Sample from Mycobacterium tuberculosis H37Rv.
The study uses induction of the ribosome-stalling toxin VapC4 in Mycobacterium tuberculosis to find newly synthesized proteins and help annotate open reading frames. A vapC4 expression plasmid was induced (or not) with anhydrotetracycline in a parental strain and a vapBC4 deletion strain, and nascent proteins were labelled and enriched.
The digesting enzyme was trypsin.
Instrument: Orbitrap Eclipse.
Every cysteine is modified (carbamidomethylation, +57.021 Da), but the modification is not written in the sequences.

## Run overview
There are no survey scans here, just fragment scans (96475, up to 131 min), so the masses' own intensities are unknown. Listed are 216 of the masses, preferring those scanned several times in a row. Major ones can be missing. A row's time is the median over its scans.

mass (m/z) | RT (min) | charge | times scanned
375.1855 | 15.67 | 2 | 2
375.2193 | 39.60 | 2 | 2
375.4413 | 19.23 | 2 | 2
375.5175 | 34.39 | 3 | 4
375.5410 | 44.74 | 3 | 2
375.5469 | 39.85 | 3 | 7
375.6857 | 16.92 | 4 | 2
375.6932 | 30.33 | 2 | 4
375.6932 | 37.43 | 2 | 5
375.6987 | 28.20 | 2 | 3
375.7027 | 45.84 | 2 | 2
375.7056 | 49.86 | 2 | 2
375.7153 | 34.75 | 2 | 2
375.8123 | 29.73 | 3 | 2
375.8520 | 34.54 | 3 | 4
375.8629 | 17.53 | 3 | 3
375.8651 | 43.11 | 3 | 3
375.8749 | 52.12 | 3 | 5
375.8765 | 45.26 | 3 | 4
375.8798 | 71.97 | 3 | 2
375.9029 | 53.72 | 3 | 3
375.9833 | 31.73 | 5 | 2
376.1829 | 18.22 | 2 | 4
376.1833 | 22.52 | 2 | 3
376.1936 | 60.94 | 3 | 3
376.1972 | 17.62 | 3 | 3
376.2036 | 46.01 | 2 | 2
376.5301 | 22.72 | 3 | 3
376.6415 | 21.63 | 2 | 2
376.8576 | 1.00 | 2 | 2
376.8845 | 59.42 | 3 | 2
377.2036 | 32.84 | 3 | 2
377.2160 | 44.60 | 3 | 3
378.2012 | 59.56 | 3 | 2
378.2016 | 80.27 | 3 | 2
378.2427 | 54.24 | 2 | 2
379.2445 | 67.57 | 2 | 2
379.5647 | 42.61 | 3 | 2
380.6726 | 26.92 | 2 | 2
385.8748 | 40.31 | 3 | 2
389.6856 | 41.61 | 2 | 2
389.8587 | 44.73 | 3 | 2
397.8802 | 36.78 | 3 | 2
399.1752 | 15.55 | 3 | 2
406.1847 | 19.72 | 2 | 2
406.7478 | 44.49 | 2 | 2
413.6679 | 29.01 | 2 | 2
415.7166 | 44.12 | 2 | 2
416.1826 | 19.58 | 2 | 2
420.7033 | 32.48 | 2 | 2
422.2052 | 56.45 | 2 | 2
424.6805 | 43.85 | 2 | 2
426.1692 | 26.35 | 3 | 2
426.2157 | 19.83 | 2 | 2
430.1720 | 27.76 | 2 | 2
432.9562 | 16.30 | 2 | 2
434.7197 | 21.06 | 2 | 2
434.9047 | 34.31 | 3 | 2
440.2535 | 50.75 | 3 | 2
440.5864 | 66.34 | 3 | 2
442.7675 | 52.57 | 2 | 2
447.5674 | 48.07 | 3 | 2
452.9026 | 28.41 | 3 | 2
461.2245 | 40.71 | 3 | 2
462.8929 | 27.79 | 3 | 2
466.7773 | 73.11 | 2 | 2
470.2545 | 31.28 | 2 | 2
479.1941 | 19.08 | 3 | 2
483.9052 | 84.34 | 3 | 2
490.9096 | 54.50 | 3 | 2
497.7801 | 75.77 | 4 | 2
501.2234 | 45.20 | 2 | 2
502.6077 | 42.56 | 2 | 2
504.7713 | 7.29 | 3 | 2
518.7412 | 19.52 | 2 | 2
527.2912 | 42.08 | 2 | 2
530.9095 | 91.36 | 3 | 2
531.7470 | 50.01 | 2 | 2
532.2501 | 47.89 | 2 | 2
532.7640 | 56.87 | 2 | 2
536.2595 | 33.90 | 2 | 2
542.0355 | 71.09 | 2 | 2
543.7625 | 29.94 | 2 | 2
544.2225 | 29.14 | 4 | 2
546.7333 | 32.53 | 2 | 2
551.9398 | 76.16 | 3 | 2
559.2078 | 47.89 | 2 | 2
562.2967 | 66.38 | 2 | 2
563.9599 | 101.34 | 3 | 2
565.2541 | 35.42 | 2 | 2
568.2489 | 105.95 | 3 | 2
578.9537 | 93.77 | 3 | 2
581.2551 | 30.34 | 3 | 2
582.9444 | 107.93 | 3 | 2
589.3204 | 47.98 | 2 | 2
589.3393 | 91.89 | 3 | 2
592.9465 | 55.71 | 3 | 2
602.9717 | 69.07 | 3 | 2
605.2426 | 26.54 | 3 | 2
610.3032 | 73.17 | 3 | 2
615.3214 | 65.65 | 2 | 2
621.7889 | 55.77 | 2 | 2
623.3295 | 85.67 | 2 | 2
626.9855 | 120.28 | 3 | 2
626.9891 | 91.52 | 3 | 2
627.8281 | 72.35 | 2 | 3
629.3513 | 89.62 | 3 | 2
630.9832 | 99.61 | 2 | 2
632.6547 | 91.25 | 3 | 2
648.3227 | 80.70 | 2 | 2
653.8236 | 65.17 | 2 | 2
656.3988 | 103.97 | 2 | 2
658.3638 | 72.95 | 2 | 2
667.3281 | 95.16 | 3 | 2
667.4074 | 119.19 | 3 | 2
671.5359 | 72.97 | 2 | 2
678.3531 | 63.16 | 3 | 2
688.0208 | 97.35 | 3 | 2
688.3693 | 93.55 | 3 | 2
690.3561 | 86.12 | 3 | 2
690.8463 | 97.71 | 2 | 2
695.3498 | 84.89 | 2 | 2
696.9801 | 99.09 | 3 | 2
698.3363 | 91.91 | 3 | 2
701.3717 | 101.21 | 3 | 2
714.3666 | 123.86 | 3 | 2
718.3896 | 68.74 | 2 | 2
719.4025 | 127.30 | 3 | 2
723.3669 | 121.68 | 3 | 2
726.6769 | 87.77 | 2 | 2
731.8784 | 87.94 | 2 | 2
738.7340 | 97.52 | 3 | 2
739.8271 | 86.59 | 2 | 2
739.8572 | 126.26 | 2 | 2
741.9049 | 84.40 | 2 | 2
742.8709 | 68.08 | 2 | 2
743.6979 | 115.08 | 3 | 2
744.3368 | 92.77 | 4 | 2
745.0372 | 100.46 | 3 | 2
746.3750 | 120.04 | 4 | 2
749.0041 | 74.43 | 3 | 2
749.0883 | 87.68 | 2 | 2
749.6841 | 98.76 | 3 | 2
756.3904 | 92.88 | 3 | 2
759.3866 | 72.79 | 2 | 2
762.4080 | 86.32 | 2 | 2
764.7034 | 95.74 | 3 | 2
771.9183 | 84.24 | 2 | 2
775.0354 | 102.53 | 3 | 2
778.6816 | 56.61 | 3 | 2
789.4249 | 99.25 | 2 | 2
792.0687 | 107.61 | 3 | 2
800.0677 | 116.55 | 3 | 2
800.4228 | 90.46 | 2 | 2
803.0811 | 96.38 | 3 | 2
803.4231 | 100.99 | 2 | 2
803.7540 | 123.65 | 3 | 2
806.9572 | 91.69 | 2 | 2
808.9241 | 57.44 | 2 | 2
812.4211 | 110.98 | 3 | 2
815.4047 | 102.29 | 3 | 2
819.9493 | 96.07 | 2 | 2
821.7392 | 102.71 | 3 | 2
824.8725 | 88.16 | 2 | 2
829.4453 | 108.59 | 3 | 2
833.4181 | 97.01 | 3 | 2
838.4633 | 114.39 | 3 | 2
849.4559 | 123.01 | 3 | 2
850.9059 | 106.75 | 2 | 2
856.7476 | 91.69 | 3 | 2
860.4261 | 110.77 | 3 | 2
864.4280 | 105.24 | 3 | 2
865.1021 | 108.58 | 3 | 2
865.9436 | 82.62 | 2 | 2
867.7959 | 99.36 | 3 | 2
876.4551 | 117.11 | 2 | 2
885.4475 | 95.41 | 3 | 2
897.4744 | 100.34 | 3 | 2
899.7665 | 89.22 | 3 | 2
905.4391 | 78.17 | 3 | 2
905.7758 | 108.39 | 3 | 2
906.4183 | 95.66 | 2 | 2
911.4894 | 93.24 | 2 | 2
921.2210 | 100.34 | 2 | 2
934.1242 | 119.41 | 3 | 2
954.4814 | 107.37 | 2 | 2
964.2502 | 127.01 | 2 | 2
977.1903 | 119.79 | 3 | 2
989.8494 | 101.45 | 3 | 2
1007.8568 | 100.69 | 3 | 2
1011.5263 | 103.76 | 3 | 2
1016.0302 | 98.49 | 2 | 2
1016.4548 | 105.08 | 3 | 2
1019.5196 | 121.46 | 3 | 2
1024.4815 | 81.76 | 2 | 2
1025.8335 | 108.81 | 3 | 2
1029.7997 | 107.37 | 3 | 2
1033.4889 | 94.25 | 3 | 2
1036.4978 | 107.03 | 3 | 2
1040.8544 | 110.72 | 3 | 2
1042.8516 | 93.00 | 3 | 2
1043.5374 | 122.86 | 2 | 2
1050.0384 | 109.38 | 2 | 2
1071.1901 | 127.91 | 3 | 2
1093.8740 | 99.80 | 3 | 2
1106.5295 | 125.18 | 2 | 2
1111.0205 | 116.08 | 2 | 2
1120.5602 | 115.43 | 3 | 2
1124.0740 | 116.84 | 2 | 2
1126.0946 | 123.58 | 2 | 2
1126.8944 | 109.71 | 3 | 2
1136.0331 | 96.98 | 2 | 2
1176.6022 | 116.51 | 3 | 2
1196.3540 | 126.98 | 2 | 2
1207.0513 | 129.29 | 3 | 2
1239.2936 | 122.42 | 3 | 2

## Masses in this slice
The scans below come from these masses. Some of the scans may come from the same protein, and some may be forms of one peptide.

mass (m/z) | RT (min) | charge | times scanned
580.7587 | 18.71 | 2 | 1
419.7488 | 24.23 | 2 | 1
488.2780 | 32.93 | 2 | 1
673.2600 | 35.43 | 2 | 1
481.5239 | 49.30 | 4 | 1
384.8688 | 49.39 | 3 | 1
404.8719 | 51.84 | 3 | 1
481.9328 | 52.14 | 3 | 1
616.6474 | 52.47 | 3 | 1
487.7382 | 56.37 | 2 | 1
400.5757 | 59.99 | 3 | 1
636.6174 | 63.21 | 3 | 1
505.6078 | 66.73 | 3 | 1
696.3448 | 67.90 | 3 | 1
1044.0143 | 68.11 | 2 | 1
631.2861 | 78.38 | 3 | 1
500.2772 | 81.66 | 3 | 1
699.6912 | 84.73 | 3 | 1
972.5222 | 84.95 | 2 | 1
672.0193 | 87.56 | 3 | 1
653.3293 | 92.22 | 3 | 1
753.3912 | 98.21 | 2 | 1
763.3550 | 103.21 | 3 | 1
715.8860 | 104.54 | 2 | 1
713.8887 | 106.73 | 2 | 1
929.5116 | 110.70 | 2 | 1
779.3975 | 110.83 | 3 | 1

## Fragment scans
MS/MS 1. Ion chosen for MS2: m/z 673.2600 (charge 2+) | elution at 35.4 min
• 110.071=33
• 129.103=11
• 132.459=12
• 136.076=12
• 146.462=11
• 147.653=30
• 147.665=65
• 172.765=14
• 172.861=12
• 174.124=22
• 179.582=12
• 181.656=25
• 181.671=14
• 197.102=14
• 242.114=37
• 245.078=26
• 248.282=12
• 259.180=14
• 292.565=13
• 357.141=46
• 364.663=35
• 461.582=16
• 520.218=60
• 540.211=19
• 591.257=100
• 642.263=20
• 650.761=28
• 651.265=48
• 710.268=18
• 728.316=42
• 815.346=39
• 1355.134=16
Fragment matches: -
Candidates, best first: not identified

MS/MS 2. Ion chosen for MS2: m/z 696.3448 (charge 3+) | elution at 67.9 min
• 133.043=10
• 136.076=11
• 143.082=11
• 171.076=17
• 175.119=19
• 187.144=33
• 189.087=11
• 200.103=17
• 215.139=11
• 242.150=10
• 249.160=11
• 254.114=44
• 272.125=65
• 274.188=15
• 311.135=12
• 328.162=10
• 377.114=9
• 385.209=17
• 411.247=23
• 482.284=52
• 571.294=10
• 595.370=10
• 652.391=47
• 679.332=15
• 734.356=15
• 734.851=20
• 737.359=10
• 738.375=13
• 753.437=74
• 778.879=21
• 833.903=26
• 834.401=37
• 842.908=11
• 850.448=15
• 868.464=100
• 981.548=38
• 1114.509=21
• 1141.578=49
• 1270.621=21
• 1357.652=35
Fragment matches: 175.12 is y1 | 274.19 is y2 | 411.25 is y3 | 482.28 is y4 | 595.37 is y5 | 652.39 is y6 | 753.44 is y7 | 868.46 is y8 | 981.55 is y9 | 1141.58 is y10 | 571.29 is y10++ | 1270.62 is y11 | 1357.65 is y12 | 679.33 is y12++ | 778.88 is y14++ | 842.91 is y15++ | 189.09 is b2 | 850.45 is y8-H2O | 734.36 is y13-H2O++ | 734.85 is y13-NH3++ | 833.90 is y15-H2O++ | 834.40 is y15-NH3++ | 171.08 is b2-H2O | 272.13 is b3-H2O | 385.21 is b4-H2O | 187.14 is int TI-CO | 200.10 is int QA | 215.14 is int TI | 242.15 is int IQ | 328.16 is int QAQ | 377.11 is int SEC | 133.04 is imm. C(cam)
Candidates, best first:
  STTIQAQSECIDTGIAHVR [99%]
From: Uncharacterized protein Rv2557 (Rv2557, P9WLA5)

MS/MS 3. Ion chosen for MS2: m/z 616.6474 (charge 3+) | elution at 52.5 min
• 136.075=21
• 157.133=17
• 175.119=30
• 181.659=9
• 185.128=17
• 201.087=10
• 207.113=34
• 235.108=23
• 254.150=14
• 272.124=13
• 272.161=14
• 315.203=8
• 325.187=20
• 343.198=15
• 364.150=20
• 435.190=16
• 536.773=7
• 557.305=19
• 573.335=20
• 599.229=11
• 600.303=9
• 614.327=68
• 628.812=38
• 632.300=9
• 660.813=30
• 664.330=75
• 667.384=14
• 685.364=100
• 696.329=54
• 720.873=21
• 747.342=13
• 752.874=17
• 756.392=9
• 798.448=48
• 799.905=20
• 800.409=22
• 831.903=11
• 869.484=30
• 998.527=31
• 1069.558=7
Fragment matches: -
Candidates, best first: not identified
Some peaks fit a peptide that may have been co-isolated: YAEALAGPGVER [z=2] - 175.12 is y1 | 235.11 is b2 | 364.15 is b3 | 435.19 is b4 | 557.31 is y5 | 614.33 is y6 | 685.36 is y7 | 798.45 is y8 | 869.48 is y9 | 998.53 is y10 | 1069.56 is y11

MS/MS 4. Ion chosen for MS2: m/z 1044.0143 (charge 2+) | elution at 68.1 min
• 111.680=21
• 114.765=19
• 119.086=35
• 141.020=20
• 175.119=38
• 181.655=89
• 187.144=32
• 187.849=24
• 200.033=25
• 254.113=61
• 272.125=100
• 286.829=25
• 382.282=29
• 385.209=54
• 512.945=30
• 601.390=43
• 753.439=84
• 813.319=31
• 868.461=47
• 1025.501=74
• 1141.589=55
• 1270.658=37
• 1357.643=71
Same neutral mass as scan 2, in a different charge state and at about the same time. Recurring here: scan 2's y1, y7, y8, y10 and y12.
Fragment matches: 175.12 is y1 | 753.44 is y7 | 868.46 is y8 | 1141.59 is y10 | 1357.64 is y12 | 272.13 is b3-H2O | 385.21 is b4-H2O
Candidates, best first:
  STTIQAQSECIDTGIAHVR [90%]
From: Uncharacterized protein Rv2557 (Rv2557, P9WLA5)

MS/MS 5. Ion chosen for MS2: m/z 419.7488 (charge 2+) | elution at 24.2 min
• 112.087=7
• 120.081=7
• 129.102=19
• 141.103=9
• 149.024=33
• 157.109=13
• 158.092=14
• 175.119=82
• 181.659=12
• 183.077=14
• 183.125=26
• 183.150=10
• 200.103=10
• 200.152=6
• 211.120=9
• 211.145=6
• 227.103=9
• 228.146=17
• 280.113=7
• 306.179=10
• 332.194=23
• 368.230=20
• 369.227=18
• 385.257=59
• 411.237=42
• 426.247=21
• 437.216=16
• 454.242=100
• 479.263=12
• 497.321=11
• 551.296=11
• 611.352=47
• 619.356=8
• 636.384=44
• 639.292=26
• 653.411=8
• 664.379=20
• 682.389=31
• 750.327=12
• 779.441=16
Fragment matches: 175.12 is y1 | 385.26 is y3 | 611.35 is y5 | 306.18 is y5++ | 682.39 is y6 | 228.15 is b2 | 454.24 is b4 | 551.30 is b5 | 664.38 is b6 | 157.11 is y1-H2O | 158.09 is y1-NH3 | 368.23 is y3-NH3 | 211.12 is b2-NH3 | 437.22 is b4-NH3 | 200.15 is a2 | 426.25 is a4 | 636.38 is a6 | 411.24 is prec-NH3++ | 183.15 is int PI-CO | 211.15 is int PI | 227.10 is int PE | 112.09 is imm. R-NH3
Candidates, best first:
  RAPEPIR [99%]
From: Secreted protein (A4S10_00406, A0A045J2K4)

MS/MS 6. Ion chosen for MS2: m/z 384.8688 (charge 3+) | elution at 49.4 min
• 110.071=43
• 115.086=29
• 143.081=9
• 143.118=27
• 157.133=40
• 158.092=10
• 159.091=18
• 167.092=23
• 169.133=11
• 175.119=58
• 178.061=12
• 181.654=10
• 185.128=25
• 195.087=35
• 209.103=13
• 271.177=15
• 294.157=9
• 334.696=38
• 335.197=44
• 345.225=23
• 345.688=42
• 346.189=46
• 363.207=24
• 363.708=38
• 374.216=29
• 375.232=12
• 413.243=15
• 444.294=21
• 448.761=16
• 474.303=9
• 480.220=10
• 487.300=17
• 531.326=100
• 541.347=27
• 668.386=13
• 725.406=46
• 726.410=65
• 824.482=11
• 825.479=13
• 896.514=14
Fragment matches: 175.12 is y1 | 374.22 is y3 | 487.30 is y4 | 209.10 is b2 | 480.22 is b5 | 158.09 is y1-NH3 | 110.07 is imm. H | 159.09 is imm. W
Candidates, best first:
  AHAEAWLAQR [99%]
From: Probable acyl-CoA dehydrogenase FadE1 (fadE1, P96808)
Further peaks fit a co-eluting peptide: AAIAVGHGVTVR [z=3] - 143.08 is b2 | 474.30 is y4 | 531.33 is y5 | 668.39 is y6 | 725.41 is y7

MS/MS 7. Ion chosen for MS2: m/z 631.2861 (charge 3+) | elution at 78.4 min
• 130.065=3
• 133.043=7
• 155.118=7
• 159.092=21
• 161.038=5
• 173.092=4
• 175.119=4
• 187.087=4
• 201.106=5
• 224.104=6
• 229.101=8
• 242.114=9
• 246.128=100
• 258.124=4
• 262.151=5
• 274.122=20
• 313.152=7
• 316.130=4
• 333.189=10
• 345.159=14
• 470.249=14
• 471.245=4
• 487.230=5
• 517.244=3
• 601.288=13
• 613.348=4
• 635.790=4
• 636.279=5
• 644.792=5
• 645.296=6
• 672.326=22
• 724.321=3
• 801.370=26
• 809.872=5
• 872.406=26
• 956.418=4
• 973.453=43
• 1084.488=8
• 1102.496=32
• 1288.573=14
Fragment matches: 175.12 is y1 | 262.15 is y2 | 333.19 is y3 | 470.25 is y4 | 601.29 is y5 | 672.33 is y6 | 801.37 is y7 | 872.41 is y8 | 973.45 is y9 | 487.23 is y9++ | 1102.50 is y10 | 1288.57 is y11 | 644.79 is y11++ | 809.87 is y15++ | 274.12 is b2 | 345.16 is b3 | 956.42 is y9-NH3 | 1084.49 is y10-H2O | 635.79 is y11-H2O++ | 636.28 is y11-NH3++ | 133.04 is a1 | 246.13 is a2 | 173.09 is int AT | 258.12 is int AW | 316.13 is int WE | 159.09 is imm. W | 645.30 is y11++ iso1
Candidates, best first:
  CIATSAWETAEAMHASR [99%]
From: Uncharacterized protein Rv2557 (Rv2557, P9WLA5)

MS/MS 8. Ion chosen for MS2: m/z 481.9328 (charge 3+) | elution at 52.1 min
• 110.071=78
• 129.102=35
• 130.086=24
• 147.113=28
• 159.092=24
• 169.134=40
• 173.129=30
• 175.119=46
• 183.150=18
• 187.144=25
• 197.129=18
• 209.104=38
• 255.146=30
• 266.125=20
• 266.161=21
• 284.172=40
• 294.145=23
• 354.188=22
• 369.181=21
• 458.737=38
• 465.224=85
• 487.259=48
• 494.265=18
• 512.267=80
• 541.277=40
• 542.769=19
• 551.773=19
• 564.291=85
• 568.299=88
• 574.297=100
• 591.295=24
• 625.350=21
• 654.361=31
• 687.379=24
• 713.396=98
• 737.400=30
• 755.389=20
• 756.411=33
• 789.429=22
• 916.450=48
Fragment matches: -
Candidates, best first: unknown
Some peaks fit a peptide that may have been co-isolated: AHGAQVM[+15.9949]IEGPGHIPMHK [z=4] - 147.11 is y1 | 209.10 is b2 | 266.13 is b3 | 284.17 is y2 | 465.22 is b5 | 512.27 is y4 | 564.29 is b6 | 625.35 is y5

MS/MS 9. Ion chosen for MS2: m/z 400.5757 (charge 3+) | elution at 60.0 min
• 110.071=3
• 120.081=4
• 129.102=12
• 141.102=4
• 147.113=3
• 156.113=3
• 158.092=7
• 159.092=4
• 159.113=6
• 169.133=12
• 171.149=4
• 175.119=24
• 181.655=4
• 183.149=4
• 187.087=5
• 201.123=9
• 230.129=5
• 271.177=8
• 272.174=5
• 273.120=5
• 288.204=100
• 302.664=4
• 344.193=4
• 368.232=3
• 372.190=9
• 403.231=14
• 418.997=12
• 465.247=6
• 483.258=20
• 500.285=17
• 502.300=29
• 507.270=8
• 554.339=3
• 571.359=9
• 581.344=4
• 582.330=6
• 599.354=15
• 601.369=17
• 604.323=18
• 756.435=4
Fragment matches: 175.12 is y1 | 288.20 is y2 | 403.23 is y3 | 502.30 is y4 | 601.37 is y5 | 500.29 is b5 | 599.35 is b6 | 158.09 is y1-NH3 | 271.18 is y2-NH3 | 368.23 is b4-H2O | 483.26 is b5-NH3 | 581.34 is b6-H2O | 582.33 is b6-NH3 | 571.36 is a6 | 273.12 is int GTN | 372.19 is int VGTN
Candidates, best first:
  KVGTNVVVDLR [99%]
From: Secreted protein (A4S10_00406, A0A045J2K4)

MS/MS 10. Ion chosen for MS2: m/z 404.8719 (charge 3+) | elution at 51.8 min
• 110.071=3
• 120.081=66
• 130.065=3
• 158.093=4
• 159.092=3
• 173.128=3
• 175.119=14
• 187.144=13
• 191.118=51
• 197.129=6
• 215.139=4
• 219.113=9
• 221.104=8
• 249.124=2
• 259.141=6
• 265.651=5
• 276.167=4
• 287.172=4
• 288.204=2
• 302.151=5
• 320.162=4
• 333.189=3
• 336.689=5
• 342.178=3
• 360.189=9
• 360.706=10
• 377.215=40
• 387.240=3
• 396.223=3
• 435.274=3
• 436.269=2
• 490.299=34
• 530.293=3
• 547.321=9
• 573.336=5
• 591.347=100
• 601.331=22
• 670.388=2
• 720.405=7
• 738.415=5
Fragment matches: 175.12 is y1 | 276.17 is y2 | 573.34 is y5 | 287.17 is y5++ | 158.09 is y1-NH3 | 259.14 is y2-NH3 | 120.08 is imm. F
Candidates, best first:
  FSAGYNLSPTR [90%]
From: Uncharacterized protein (ERS007657_02832, A0A0U0QXN2)

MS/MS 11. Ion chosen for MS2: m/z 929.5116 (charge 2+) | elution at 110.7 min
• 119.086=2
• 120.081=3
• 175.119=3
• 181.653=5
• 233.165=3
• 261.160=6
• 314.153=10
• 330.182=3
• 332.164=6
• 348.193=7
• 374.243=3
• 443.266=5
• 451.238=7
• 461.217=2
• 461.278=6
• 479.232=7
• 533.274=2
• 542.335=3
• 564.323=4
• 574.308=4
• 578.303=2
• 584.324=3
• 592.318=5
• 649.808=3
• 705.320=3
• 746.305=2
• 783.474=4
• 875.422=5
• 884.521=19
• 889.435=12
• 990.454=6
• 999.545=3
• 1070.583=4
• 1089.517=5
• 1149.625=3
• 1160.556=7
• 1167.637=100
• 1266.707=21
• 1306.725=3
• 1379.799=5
Fragment matches: 175.12 is y1 | 783.47 is y7 | 884.52 is y8 | 999.55 is y9 | 1070.58 is y10 | 1167.64 is y11 | 584.32 is y11++ | 1266.71 is y12 | 1379.80 is y13 | 332.16 is b3 | 479.23 is b4 | 592.32 is b5 | 1149.63 is y11-H2O | 314.15 is b3-H2O | 574.31 is b5-H2O | 451.24 is a4 | 564.32 is a5 | 233.17 is int LF-CO | 261.16 is int LF | 330.18 is int SLF-H2O | 348.19 is int SLF | 374.24 is int LFI | 461.28 is int SLFI | 120.08 is imm. F
Candidates, best first:
  MSLFIVPADTPGIEIVR [99%]
From: Probable acyl-CoA dehydrogenase FadE1 (fadE1, P96808)
Further peaks fit a co-eluting peptide: SGTPDVASAVGMATAAQIAVDGLEENSAR [z=3] - 705.32 is y6 | 875.42 is y8 | 990.45 is y9 | 1089.52 is y10 | 1160.56 is y11

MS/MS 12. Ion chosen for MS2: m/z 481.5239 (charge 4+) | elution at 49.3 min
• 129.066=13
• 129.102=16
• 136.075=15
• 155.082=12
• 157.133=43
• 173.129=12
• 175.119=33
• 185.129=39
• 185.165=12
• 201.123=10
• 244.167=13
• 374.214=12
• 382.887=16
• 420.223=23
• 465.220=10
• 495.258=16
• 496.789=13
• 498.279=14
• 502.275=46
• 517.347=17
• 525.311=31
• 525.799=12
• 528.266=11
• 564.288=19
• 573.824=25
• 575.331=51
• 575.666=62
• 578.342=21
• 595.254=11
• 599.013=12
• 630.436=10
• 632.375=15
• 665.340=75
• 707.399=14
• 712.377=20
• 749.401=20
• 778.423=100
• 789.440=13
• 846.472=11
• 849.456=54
Fragment matches: 175.12 is y1 | 496.79 is y9++ | 573.82 is y11++ | 382.89 is y11+++ | 707.40 is y14++ | 575.33 is y17+++ | 599.01 is y18+++ | 129.07 is b2 | 575.67 is y17+++ iso1
Candidates, best first:
  GAAPGRPVAPGGPAELPPRR [90%]
From: Secreted protein (A4S10_00406, A0A045J2K4)
Further peaks fit a co-eluting peptide: IALYQQAR [z=2] - 185.13 is b2 | 374.21 is y3 | 502.28 is y4 | 665.34 is y5 | 778.42 is y6 | 849.46 is y7

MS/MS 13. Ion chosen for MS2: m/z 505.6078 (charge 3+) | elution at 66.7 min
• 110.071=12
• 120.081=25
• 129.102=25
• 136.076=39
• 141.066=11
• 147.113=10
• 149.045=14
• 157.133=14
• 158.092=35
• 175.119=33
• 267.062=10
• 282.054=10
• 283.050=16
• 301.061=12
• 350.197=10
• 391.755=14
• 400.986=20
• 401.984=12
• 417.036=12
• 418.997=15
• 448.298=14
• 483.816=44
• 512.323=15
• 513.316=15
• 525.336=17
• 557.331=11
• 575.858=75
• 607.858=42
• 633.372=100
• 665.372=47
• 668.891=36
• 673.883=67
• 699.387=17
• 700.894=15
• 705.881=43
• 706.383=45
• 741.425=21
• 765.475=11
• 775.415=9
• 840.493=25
Fragment matches: 175.12 is y1 | 513.32 is y4 | 391.76 is y6++ | 448.30 is y7++ | 483.82 is y8++ | 557.33 is y9++ | 607.86 is y10++ | 665.37 is y11++ | 700.89 is y12++ | 765.48 is y6-NH3 | 525.34 is y9-CH4SO++ | 575.86 is y10-CH4SO++ | 633.37 is y11-CH4SO++ | 668.89 is y12-CH4SO++ | 158.09 is a2
Candidates, best first:
  NADTM[+15.9949]AILRPLQR [99%]
From: Probable acyl-CoA dehydrogenase FadE1 (fadE1, P96808)

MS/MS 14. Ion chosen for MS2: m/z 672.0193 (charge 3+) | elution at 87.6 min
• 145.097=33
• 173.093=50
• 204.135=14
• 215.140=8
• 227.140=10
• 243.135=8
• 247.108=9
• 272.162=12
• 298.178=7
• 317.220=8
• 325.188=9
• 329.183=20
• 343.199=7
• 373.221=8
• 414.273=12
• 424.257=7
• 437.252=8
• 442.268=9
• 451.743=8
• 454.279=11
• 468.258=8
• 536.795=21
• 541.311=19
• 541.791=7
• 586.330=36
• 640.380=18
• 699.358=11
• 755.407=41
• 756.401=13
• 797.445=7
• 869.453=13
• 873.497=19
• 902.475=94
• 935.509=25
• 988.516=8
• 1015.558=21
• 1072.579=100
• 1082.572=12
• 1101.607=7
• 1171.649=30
Fragment matches: 373.22 is y3 | 935.51 is y8 | 468.26 is y8++ | 1082.57 is y9 | 541.79 is y9++ | 797.45 is y14++
Candidates, best first:
  EYQPVTTLFPSQHIPTR [90%]
From: Probable acyl-CoA dehydrogenase FadE1 (fadE1, P96808)
Further peaks fit a co-eluting peptide: TAVGLFDVSHLGK [z=2] - 173.09 is b2 | 204.14 is y2 | 272.16 is b3 | 317.22 is y3 | 329.18 is b4 | 442.27 is b5 | 454.28 is y4 | 541.31 is y5 | 640.38 is y6 | 755.41 is y7 | 902.48 is y8 | 1015.56 is y9 | 1072.58 is y10 | 1171.65 is y11

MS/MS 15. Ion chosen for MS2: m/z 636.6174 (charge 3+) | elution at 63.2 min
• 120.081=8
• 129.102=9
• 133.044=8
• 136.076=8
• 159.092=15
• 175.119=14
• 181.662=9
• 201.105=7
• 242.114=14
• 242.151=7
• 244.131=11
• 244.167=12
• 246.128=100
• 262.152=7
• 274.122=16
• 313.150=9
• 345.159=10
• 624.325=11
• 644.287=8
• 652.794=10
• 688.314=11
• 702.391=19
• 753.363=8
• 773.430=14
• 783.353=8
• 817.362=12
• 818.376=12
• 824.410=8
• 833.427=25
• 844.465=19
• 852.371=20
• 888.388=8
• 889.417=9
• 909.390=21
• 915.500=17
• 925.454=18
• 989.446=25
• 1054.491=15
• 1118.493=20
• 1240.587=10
Relative to scan 7, this peptide measures about 15.99 Da heavier. The peaks in common include that scan's b2, b3, y1 and y2. Shifted by that mass: that scan's y6 to 688.31, y7 to 817.36, y8 to 888.39, y9 to 989.45, y10 to 1118.49.
Fragment matches: 175.12 is y1 | 262.15 is y2 | 688.31 is y6 | 817.36 is y7 | 888.39 is y8 | 989.45 is y9 | 1118.49 is y10 | 652.79 is y11++ | 274.12 is b2 | 345.16 is b3 | 624.33 is y6-CH4SO | 753.36 is y7-CH4SO | 925.45 is y9-CH4SO | 1054.49 is y10-CH4SO | 133.04 is a1 | 246.13 is a2 | 159.09 is imm. W
Candidates, best first:
  CIATSAWETAEAM[+15.9949]HASR [99%]
From: Uncharacterized protein Rv2557 (Rv2557, P9WLA5)
Further peaks fit a co-eluting peptide: SGVLAAAGTVNGVR [z=2] - 244.13 is b3 | 702.39 is y7 | 773.43 is y8 | 844.47 is y9 | 915.50 is y10

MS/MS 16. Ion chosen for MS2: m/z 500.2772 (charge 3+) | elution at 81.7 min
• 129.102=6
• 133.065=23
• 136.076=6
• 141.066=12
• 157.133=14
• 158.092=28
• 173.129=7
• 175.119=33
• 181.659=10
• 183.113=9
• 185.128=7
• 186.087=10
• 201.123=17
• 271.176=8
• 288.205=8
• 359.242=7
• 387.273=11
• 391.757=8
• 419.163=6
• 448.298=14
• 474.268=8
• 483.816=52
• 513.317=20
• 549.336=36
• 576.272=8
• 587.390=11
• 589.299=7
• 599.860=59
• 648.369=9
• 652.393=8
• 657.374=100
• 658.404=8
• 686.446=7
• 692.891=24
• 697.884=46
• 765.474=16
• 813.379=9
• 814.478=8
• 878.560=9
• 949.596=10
Against scan 13, this peptide measures about 15.99 Da lighter. Recurring here: that scan's y1, y4, y6++, y7++ and y8++. Shifted by that mass, divided by the ion's charge: scan 13's y9++ to 549.34, y10++ to 599.86, y11++ to 657.37, y12++ to 692.89.
Fragment matches: 175.12 is y1 | 513.32 is y4 | 391.76 is y6++ | 448.30 is y7++ | 483.82 is y8++ | 549.34 is y9++ | 599.86 is y10++ | 657.37 is y11++ | 692.89 is y12++ | 186.09 is b2 | 652.39 is y5-NH3 | 765.47 is y6-NH3 | 878.56 is y7-NH3 | 949.60 is y8-NH3 | 648.37 is y11-H2O++ | 813.38 is b8-NH3 | 158.09 is a2 | 157.13 is int AI-CO | 185.13 is int AI | 419.16 is int ADTM
Candidates, best first:
  NADTMAILRPLQR [98%]
From: Probable acyl-CoA dehydrogenase FadE1 (fadE1, P96808)

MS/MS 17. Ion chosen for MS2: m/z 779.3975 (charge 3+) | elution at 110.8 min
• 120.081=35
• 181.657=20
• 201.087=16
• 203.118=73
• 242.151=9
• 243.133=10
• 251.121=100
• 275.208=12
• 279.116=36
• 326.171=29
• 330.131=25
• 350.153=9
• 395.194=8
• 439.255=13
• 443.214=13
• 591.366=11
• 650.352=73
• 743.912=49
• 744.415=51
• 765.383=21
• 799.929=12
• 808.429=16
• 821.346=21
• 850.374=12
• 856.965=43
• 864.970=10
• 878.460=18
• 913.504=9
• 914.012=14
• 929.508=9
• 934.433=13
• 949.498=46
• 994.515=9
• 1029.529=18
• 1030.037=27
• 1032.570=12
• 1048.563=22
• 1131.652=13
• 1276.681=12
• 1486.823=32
Fragment matches: 275.21 is y2 | 650.35 is y5 | 765.38 is y6 | 878.46 is y7 | 949.50 is y8 | 1048.56 is y9 | 1276.68 is y11 | 1486.82 is y13 | 743.91 is y13++ | 808.43 is y14++ | 864.97 is y15++ | 929.51 is y16++ | 1029.53 is y18++ | 279.12 is b2 | 350.15 is b3 | 850.37 is b7 | 799.93 is y14-NH3++ | 251.12 is a2 | 201.09 is int AE | 243.13 is int EL | 326.17 is int PLD | 330.13 is int AEE | 439.26 is int PLDL | 443.21 is int AEEL | 120.08 is imm. F | 744.42 is y13++ iso1 | 1030.04 is y18++ iso1
Candidates, best first:
  FMAEELEPLDLVALDPYDKK [99%]
From: Probable acyl-CoA dehydrogenase FadE1 (fadE1, P96808)

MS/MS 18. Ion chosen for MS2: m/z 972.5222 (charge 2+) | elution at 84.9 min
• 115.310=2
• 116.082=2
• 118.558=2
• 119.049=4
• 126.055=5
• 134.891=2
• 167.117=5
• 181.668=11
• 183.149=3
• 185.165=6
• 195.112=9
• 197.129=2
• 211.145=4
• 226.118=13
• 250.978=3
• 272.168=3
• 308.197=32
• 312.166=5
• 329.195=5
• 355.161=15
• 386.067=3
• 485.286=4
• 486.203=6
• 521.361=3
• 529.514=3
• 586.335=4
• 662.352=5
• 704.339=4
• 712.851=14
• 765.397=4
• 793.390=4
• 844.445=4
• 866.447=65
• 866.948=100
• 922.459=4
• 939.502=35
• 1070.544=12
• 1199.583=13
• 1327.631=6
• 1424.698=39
Fragment matches: 272.17 is y2 | 329.20 is y3 | 485.29 is y5 | 586.34 is y6 | 939.50 is y9 | 1070.54 is y10 | 1199.58 is y11 | 1327.63 is y12 | 1424.70 is y13 | 712.85 is y13++ | 866.45 is y16++ | 312.17 is y3-NH3 | 704.34 is y13-NH3++ | 185.17 is a2 | 167.12 is int PP-CO | 183.15 is int LP-CO | 195.11 is int PP | 211.15 is int LP | 226.12 is int PQ | 308.20 is int LPP | 355.16 is int PQE | 486.20 is int PQEM | 662.35 is int PPLPQE | 866.95 is y16++ iso1
Candidates, best first:
  VLPPLPQEMPQQTGVGPR [99%]
From: Secreted protein (A4S10_00406, A0A045J2K4)

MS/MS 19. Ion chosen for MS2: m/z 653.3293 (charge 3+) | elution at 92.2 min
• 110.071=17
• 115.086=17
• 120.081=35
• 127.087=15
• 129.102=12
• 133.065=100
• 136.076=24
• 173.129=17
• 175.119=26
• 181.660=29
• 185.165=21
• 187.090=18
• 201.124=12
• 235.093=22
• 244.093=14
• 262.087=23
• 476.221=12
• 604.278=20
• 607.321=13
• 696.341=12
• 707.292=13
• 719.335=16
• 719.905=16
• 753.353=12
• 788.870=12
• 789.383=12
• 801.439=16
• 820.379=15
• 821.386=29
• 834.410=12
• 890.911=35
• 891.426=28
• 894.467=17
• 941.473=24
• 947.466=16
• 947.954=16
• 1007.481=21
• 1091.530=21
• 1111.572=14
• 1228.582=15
Fragment matches: 941.47 is y9 | 1111.57 is y11 | 129.10 is y1-H2O | 235.09 is a2 | 110.07 is imm. H
Candidates, best first:
  MMLAAESLGIADGATELHK [60%]
From: Probable acyl-CoA dehydrogenase FadE1 (fadE1, P96808), if the peptide is right

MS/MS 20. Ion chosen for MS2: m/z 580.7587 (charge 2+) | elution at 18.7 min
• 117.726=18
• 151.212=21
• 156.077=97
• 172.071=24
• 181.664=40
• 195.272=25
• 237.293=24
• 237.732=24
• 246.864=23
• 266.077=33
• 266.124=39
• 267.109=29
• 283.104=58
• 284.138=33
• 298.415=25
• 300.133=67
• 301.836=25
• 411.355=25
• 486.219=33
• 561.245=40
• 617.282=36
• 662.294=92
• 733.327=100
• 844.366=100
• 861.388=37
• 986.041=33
Fragment matches: 156.08 is y1 | 284.14 is y2 | 561.25 is y4 | 662.29 is y5 | 733.33 is y6 | 861.39 is y7 | 172.07 is b2 | 300.13 is b3 | 266.12 is y2-H2O | 267.11 is y2-NH3 | 844.37 is y7-NH3 | 486.22 is y8-H2O++ | 283.10 is b3-NH3
Candidates, best first:
  NGQQATNYQH [99%]
From: Secreted protein (A4S10_00406, A0A045J2K4)

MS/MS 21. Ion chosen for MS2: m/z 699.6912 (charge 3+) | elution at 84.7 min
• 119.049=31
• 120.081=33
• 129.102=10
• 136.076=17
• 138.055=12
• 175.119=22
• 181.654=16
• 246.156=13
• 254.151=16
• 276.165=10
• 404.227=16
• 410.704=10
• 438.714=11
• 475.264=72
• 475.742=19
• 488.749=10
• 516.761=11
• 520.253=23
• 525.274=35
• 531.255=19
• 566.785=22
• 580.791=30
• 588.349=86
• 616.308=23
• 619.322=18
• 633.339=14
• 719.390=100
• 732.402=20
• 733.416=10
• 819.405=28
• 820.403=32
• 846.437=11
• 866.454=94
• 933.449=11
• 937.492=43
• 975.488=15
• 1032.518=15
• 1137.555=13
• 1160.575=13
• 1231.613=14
Fragment matches: 175.12 is y1 | 276.17 is y2 | 404.23 is y3 | 475.26 is y4 | 588.35 is y5 | 719.39 is y6 | 866.45 is y7 | 937.49 is y8 | 520.25 is b5 | 619.32 is b6 | 732.40 is b7 | 975.49 is b10 | 1032.52 is b11 | 516.76 is b11++ | 1160.58 is b12 | 580.79 is b12++ | 1231.61 is b13 | 616.31 is b13++ | 633.34 is int PADHVL | 120.08 is imm. F
Candidates, best first:
  VPADHVLGGEGQAFMIAQTR [99%]
From: Probable acyl-CoA dehydrogenase FadE1 (fadE1, P96808)

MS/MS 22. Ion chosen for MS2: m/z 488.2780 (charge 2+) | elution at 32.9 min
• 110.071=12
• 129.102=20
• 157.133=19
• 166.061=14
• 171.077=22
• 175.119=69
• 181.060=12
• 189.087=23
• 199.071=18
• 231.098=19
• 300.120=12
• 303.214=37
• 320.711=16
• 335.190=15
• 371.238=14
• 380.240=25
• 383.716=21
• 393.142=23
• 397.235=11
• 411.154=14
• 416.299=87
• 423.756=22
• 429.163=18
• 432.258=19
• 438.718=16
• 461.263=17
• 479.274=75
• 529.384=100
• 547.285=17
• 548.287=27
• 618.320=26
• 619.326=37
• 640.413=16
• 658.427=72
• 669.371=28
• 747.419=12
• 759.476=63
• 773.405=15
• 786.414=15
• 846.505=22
Fragment matches: 175.12 is y1 | 303.21 is y2 | 416.30 is y3 | 529.38 is y4 | 658.43 is y5 | 759.48 is y6 | 380.24 is y6++ | 846.51 is y7 | 423.76 is y7++ | 640.41 is y5-H2O | 320.71 is y5-H2O++ | 371.24 is y6-H2O++ | 199.07 is b2-H2O | 300.12 is b3-H2O | 429.16 is b4-H2O | 189.09 is a2 | 479.27 is prec-H2O++ | 231.10 is int TE
Candidates, best first:
  ESTEILKR [99%]
From: Secreted protein (A4S10_00406, A0A045J2K4)

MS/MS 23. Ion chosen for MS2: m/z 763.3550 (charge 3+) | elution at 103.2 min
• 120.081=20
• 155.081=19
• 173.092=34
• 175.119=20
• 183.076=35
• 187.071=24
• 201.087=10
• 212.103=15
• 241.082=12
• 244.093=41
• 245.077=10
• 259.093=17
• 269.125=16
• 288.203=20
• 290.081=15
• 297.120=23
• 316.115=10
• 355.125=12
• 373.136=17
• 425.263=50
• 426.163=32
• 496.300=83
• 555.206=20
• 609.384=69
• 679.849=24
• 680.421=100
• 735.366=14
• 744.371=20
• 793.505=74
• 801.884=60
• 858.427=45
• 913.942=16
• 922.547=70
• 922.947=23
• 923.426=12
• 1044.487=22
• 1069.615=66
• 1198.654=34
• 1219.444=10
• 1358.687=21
Fragment matches: 175.12 is y1 | 288.20 is y2 | 425.26 is y3 | 496.30 is y4 | 609.38 is y5 | 680.42 is y6 | 793.51 is y7 | 922.55 is y8 | 1069.62 is y9 | 1198.65 is y10 | 1358.69 is y11 | 679.85 is y11++ | 744.37 is y12++ | 801.88 is y13++ | 858.43 is y14++ | 922.95 is y15++ | 1044.49 is y18++ | 201.09 is b2 | 1219.44 is b11 | 735.37 is y12-H2O++ | 913.94 is y15-H2O++ | 183.08 is b2-H2O | 297.12 is b4-H2O | 426.16 is b5-H2O | 555.21 is b6-H2O | 173.09 is a2 | 187.07 is int GE | 241.08 is int EE-H2O | 244.09 is int GGE | 245.08 is int DE | 259.09 is int EE | 290.08 is int EC | 316.12 is int GEE | 373.14 is int GGEE | 120.08 is imm. F
Candidates, best first:
  EAGGEELDECEFELALAHLR [99%]
From: Uncharacterized protein Rv2557 (Rv2557, P9WLA5)

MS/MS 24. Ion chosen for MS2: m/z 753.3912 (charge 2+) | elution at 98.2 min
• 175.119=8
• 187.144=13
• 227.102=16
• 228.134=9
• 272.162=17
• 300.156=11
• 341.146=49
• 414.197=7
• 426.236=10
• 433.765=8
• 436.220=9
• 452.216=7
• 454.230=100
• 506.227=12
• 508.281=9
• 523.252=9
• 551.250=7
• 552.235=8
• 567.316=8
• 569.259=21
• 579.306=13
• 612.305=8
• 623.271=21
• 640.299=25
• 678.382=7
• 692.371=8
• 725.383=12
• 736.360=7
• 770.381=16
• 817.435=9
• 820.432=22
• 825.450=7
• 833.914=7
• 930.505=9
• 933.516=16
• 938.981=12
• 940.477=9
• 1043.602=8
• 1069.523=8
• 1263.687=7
Fragment matches: 175.12 is y1 | 692.37 is y5 | 820.43 is y6 | 933.52 is y7 | 300.16 is b3 | 272.16 is a3
Candidates, best first:
  IADSWIQIEQFR [90%]
From: Probable acyl-CoA dehydrogenase FadE1 (fadE1, P96808)

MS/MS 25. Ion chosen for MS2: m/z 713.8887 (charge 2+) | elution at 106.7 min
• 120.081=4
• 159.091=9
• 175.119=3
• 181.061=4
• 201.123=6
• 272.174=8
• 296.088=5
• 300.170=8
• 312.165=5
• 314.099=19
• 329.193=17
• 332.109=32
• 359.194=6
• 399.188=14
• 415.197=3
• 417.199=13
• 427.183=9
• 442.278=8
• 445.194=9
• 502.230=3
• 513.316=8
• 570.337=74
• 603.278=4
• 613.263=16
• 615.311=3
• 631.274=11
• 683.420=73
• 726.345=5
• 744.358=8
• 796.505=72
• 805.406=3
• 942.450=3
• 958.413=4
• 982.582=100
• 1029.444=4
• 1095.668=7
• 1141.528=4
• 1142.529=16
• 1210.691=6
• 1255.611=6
Fragment matches: 175.12 is y1 | 272.17 is y2 | 329.19 is y3 | 442.28 is y4 | 513.32 is y5 | 570.34 is y6 | 683.42 is y7 | 796.51 is y8 | 982.58 is y9 | 1095.67 is y10 | 1210.69 is y11 | 332.11 is b3 | 445.19 is b4 | 631.27 is b5 | 744.36 is b6 | 312.17 is y3-NH3 | 314.10 is b3-H2O | 427.18 is b4-H2O | 613.26 is b5-H2O | 726.35 is b6-H2O | 417.20 is a4 | 603.28 is a5 | 300.17 is int IW | 415.20 is int DIW | 502.23 is int SDIW | 159.09 is imm. W
Candidates, best first:
  ESDIWLLGAIGPR [99%]
From: Secreted protein (A4S10_00406, A0A045J2K4)

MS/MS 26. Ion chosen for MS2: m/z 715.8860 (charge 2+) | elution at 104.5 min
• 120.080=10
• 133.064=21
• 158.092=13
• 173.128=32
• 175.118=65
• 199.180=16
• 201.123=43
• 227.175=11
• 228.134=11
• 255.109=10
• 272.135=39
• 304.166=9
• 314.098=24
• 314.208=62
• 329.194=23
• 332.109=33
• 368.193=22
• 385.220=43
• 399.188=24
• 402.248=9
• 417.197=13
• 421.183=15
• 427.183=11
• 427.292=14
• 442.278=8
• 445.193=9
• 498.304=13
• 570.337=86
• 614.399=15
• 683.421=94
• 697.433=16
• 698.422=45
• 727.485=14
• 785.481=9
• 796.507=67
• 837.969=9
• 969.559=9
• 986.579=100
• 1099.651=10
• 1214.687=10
Compared with scan 25, the neutral mass is about 3.99 Da heavier. Recurring here: scan 25's b3, b4, y1, y3, y4, y6, y7 and y8. Moved by the same mass: scan 25's y9 to 986.58, y11 to 1214.69.
Fragment matches: 175.12 is y1 | 329.19 is y3 | 442.28 is y4 | 570.34 is y6 | 683.42 is y7 | 796.51 is y8 | 986.58 is y9 | 1214.69 is y11 | 332.11 is b3 | 445.19 is b4 | 158.09 is y1-NH3 | 969.56 is y9-NH3 | 314.10 is b3-H2O | 427.18 is b4-H2O | 417.20 is a4 | 199.18 is int LL-CO | 227.18 is int LL | 304.17 is int IW[+3.9949]
Candidates, best first:
  ESDIW[+3.9949]LLGAIGPR [90%]
From: Secreted protein (A4S10_00406, A0A045J2K4)

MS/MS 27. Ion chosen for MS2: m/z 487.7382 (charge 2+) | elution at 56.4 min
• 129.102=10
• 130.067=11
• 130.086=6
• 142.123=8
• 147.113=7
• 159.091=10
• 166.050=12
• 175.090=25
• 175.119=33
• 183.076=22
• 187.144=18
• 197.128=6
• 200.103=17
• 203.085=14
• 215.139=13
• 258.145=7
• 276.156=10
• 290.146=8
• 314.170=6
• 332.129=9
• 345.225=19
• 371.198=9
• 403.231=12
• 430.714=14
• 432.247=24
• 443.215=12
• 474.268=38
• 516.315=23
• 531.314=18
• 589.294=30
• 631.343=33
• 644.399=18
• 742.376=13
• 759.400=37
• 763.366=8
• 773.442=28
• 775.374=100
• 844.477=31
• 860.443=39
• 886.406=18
Fragment matches: 175.12 is y1 | 345.23 is y3 | 474.27 is y4 | 589.29 is y5 | 775.37 is y6 | 200.10 is b2 | 886.41 is y7-NH3 | 443.22 is y7-H2O++ | 183.08 is b2-NH3 | 159.09 is imm. W
Candidates, best first:
  AQWDEGLR [99%]
From: Secreted protein (A4S10_00406, A0A045J2K4)
Further peaks fit a co-eluting peptide: MAELVGVEK [z=2] - 147.11 is y1 | 203.09 is b2 | 276.16 is y2 | 332.13 is b3 | 432.25 is y4 | 531.31 is y5 | 644.40 is y6 | 773.44 is y7 | 844.48 is y8

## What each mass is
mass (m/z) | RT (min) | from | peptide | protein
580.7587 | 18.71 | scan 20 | NGQQATNYQH | Secreted protein (A0A045J2K4)
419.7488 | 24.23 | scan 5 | RAPEPIR | Secreted protein (A0A045J2K4)
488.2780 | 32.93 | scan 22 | ESTEILKR | Secreted protein (A0A045J2K4)
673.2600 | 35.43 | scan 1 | unassigned | -
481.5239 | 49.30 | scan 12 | GAAPGRPVAPGGPAELPPRR | Secreted protein (A0A045J2K4)
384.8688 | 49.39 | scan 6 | AHAEAWLAQR | fadE1
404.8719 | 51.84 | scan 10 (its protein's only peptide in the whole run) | FSAGYNLSPTR | Uncharacterized protein (A0A0U0QXN2) (rests on one peptide)
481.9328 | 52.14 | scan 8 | unassigned | -
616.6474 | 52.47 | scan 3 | unassigned | -
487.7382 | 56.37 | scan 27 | AQWDEGLR | Secreted protein (A0A045J2K4)
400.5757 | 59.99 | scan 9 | KVGTNVVVDLR | Secreted protein (A0A045J2K4)
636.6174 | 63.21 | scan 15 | CIATSAWETAEAM[+15.9949]HASR | Rv2557
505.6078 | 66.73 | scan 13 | NADTM[+15.9949]AILRPLQR | fadE1
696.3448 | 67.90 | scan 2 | STTIQAQSECIDTGIAHVR | Rv2557
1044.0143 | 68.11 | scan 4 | STTIQAQSECIDTGIAHVR | Rv2557
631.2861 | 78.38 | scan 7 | CIATSAWETAEAMHASR | Rv2557
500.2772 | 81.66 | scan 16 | NADTMAILRPLQR | fadE1
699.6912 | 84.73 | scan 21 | VPADHVLGGEGQAFMIAQTR | fadE1
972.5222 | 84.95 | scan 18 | VLPPLPQEMPQQTGVGPR | Secreted protein (A0A045J2K4)
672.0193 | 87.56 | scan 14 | EYQPVTTLFPSQHIPTR | fadE1
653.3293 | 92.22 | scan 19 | MMLAAESLGIADGATELHK (uncertain) | fadE1, if the peptide is right
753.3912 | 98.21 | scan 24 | IADSWIQIEQFR | fadE1
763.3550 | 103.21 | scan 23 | EAGGEELDECEFELALAHLR | Rv2557
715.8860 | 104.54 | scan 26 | ESDIW[+3.9949]LLGAIGPR | Secreted protein (A0A045J2K4)
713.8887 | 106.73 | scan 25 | ESDIWLLGAIGPR | Secreted protein (A0A045J2K4)
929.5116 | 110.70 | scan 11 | MSLFIVPADTPGIEIVR | fadE1
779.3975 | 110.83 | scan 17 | FMAEELEPLDLVALDPYDKK | fadE1

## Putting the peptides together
- Scans 2, 4, 7, 15 and 23: 3 peptides of Uncharacterized protein Rv2557 (Rv2557, P9WLA5). These scans cover residues 23-41, 68-84 and 200-219 of its 224 residues.
- Scans 5, 9, 12, 18, 20, 22, 25, 26 and 27: 8 peptides of Secreted protein (A4S10_00406, A0A045J2K4). These scans cover residues 48-55, 99-109, 118-130, 180-187, 198-235, 251-257 and 275-284 of its 284 residues.
- Scans 6, 11, 13, 14, 16, 17, 21 and 24: 7 peptides of Probable acyl-CoA dehydrogenase FadE1 (fadE1, P96808). These scans cover residues 33-65, 208-224, 248-267, 314-325, 412-428 and 430-439 of its 447 residues. Scan 19 may belong here too.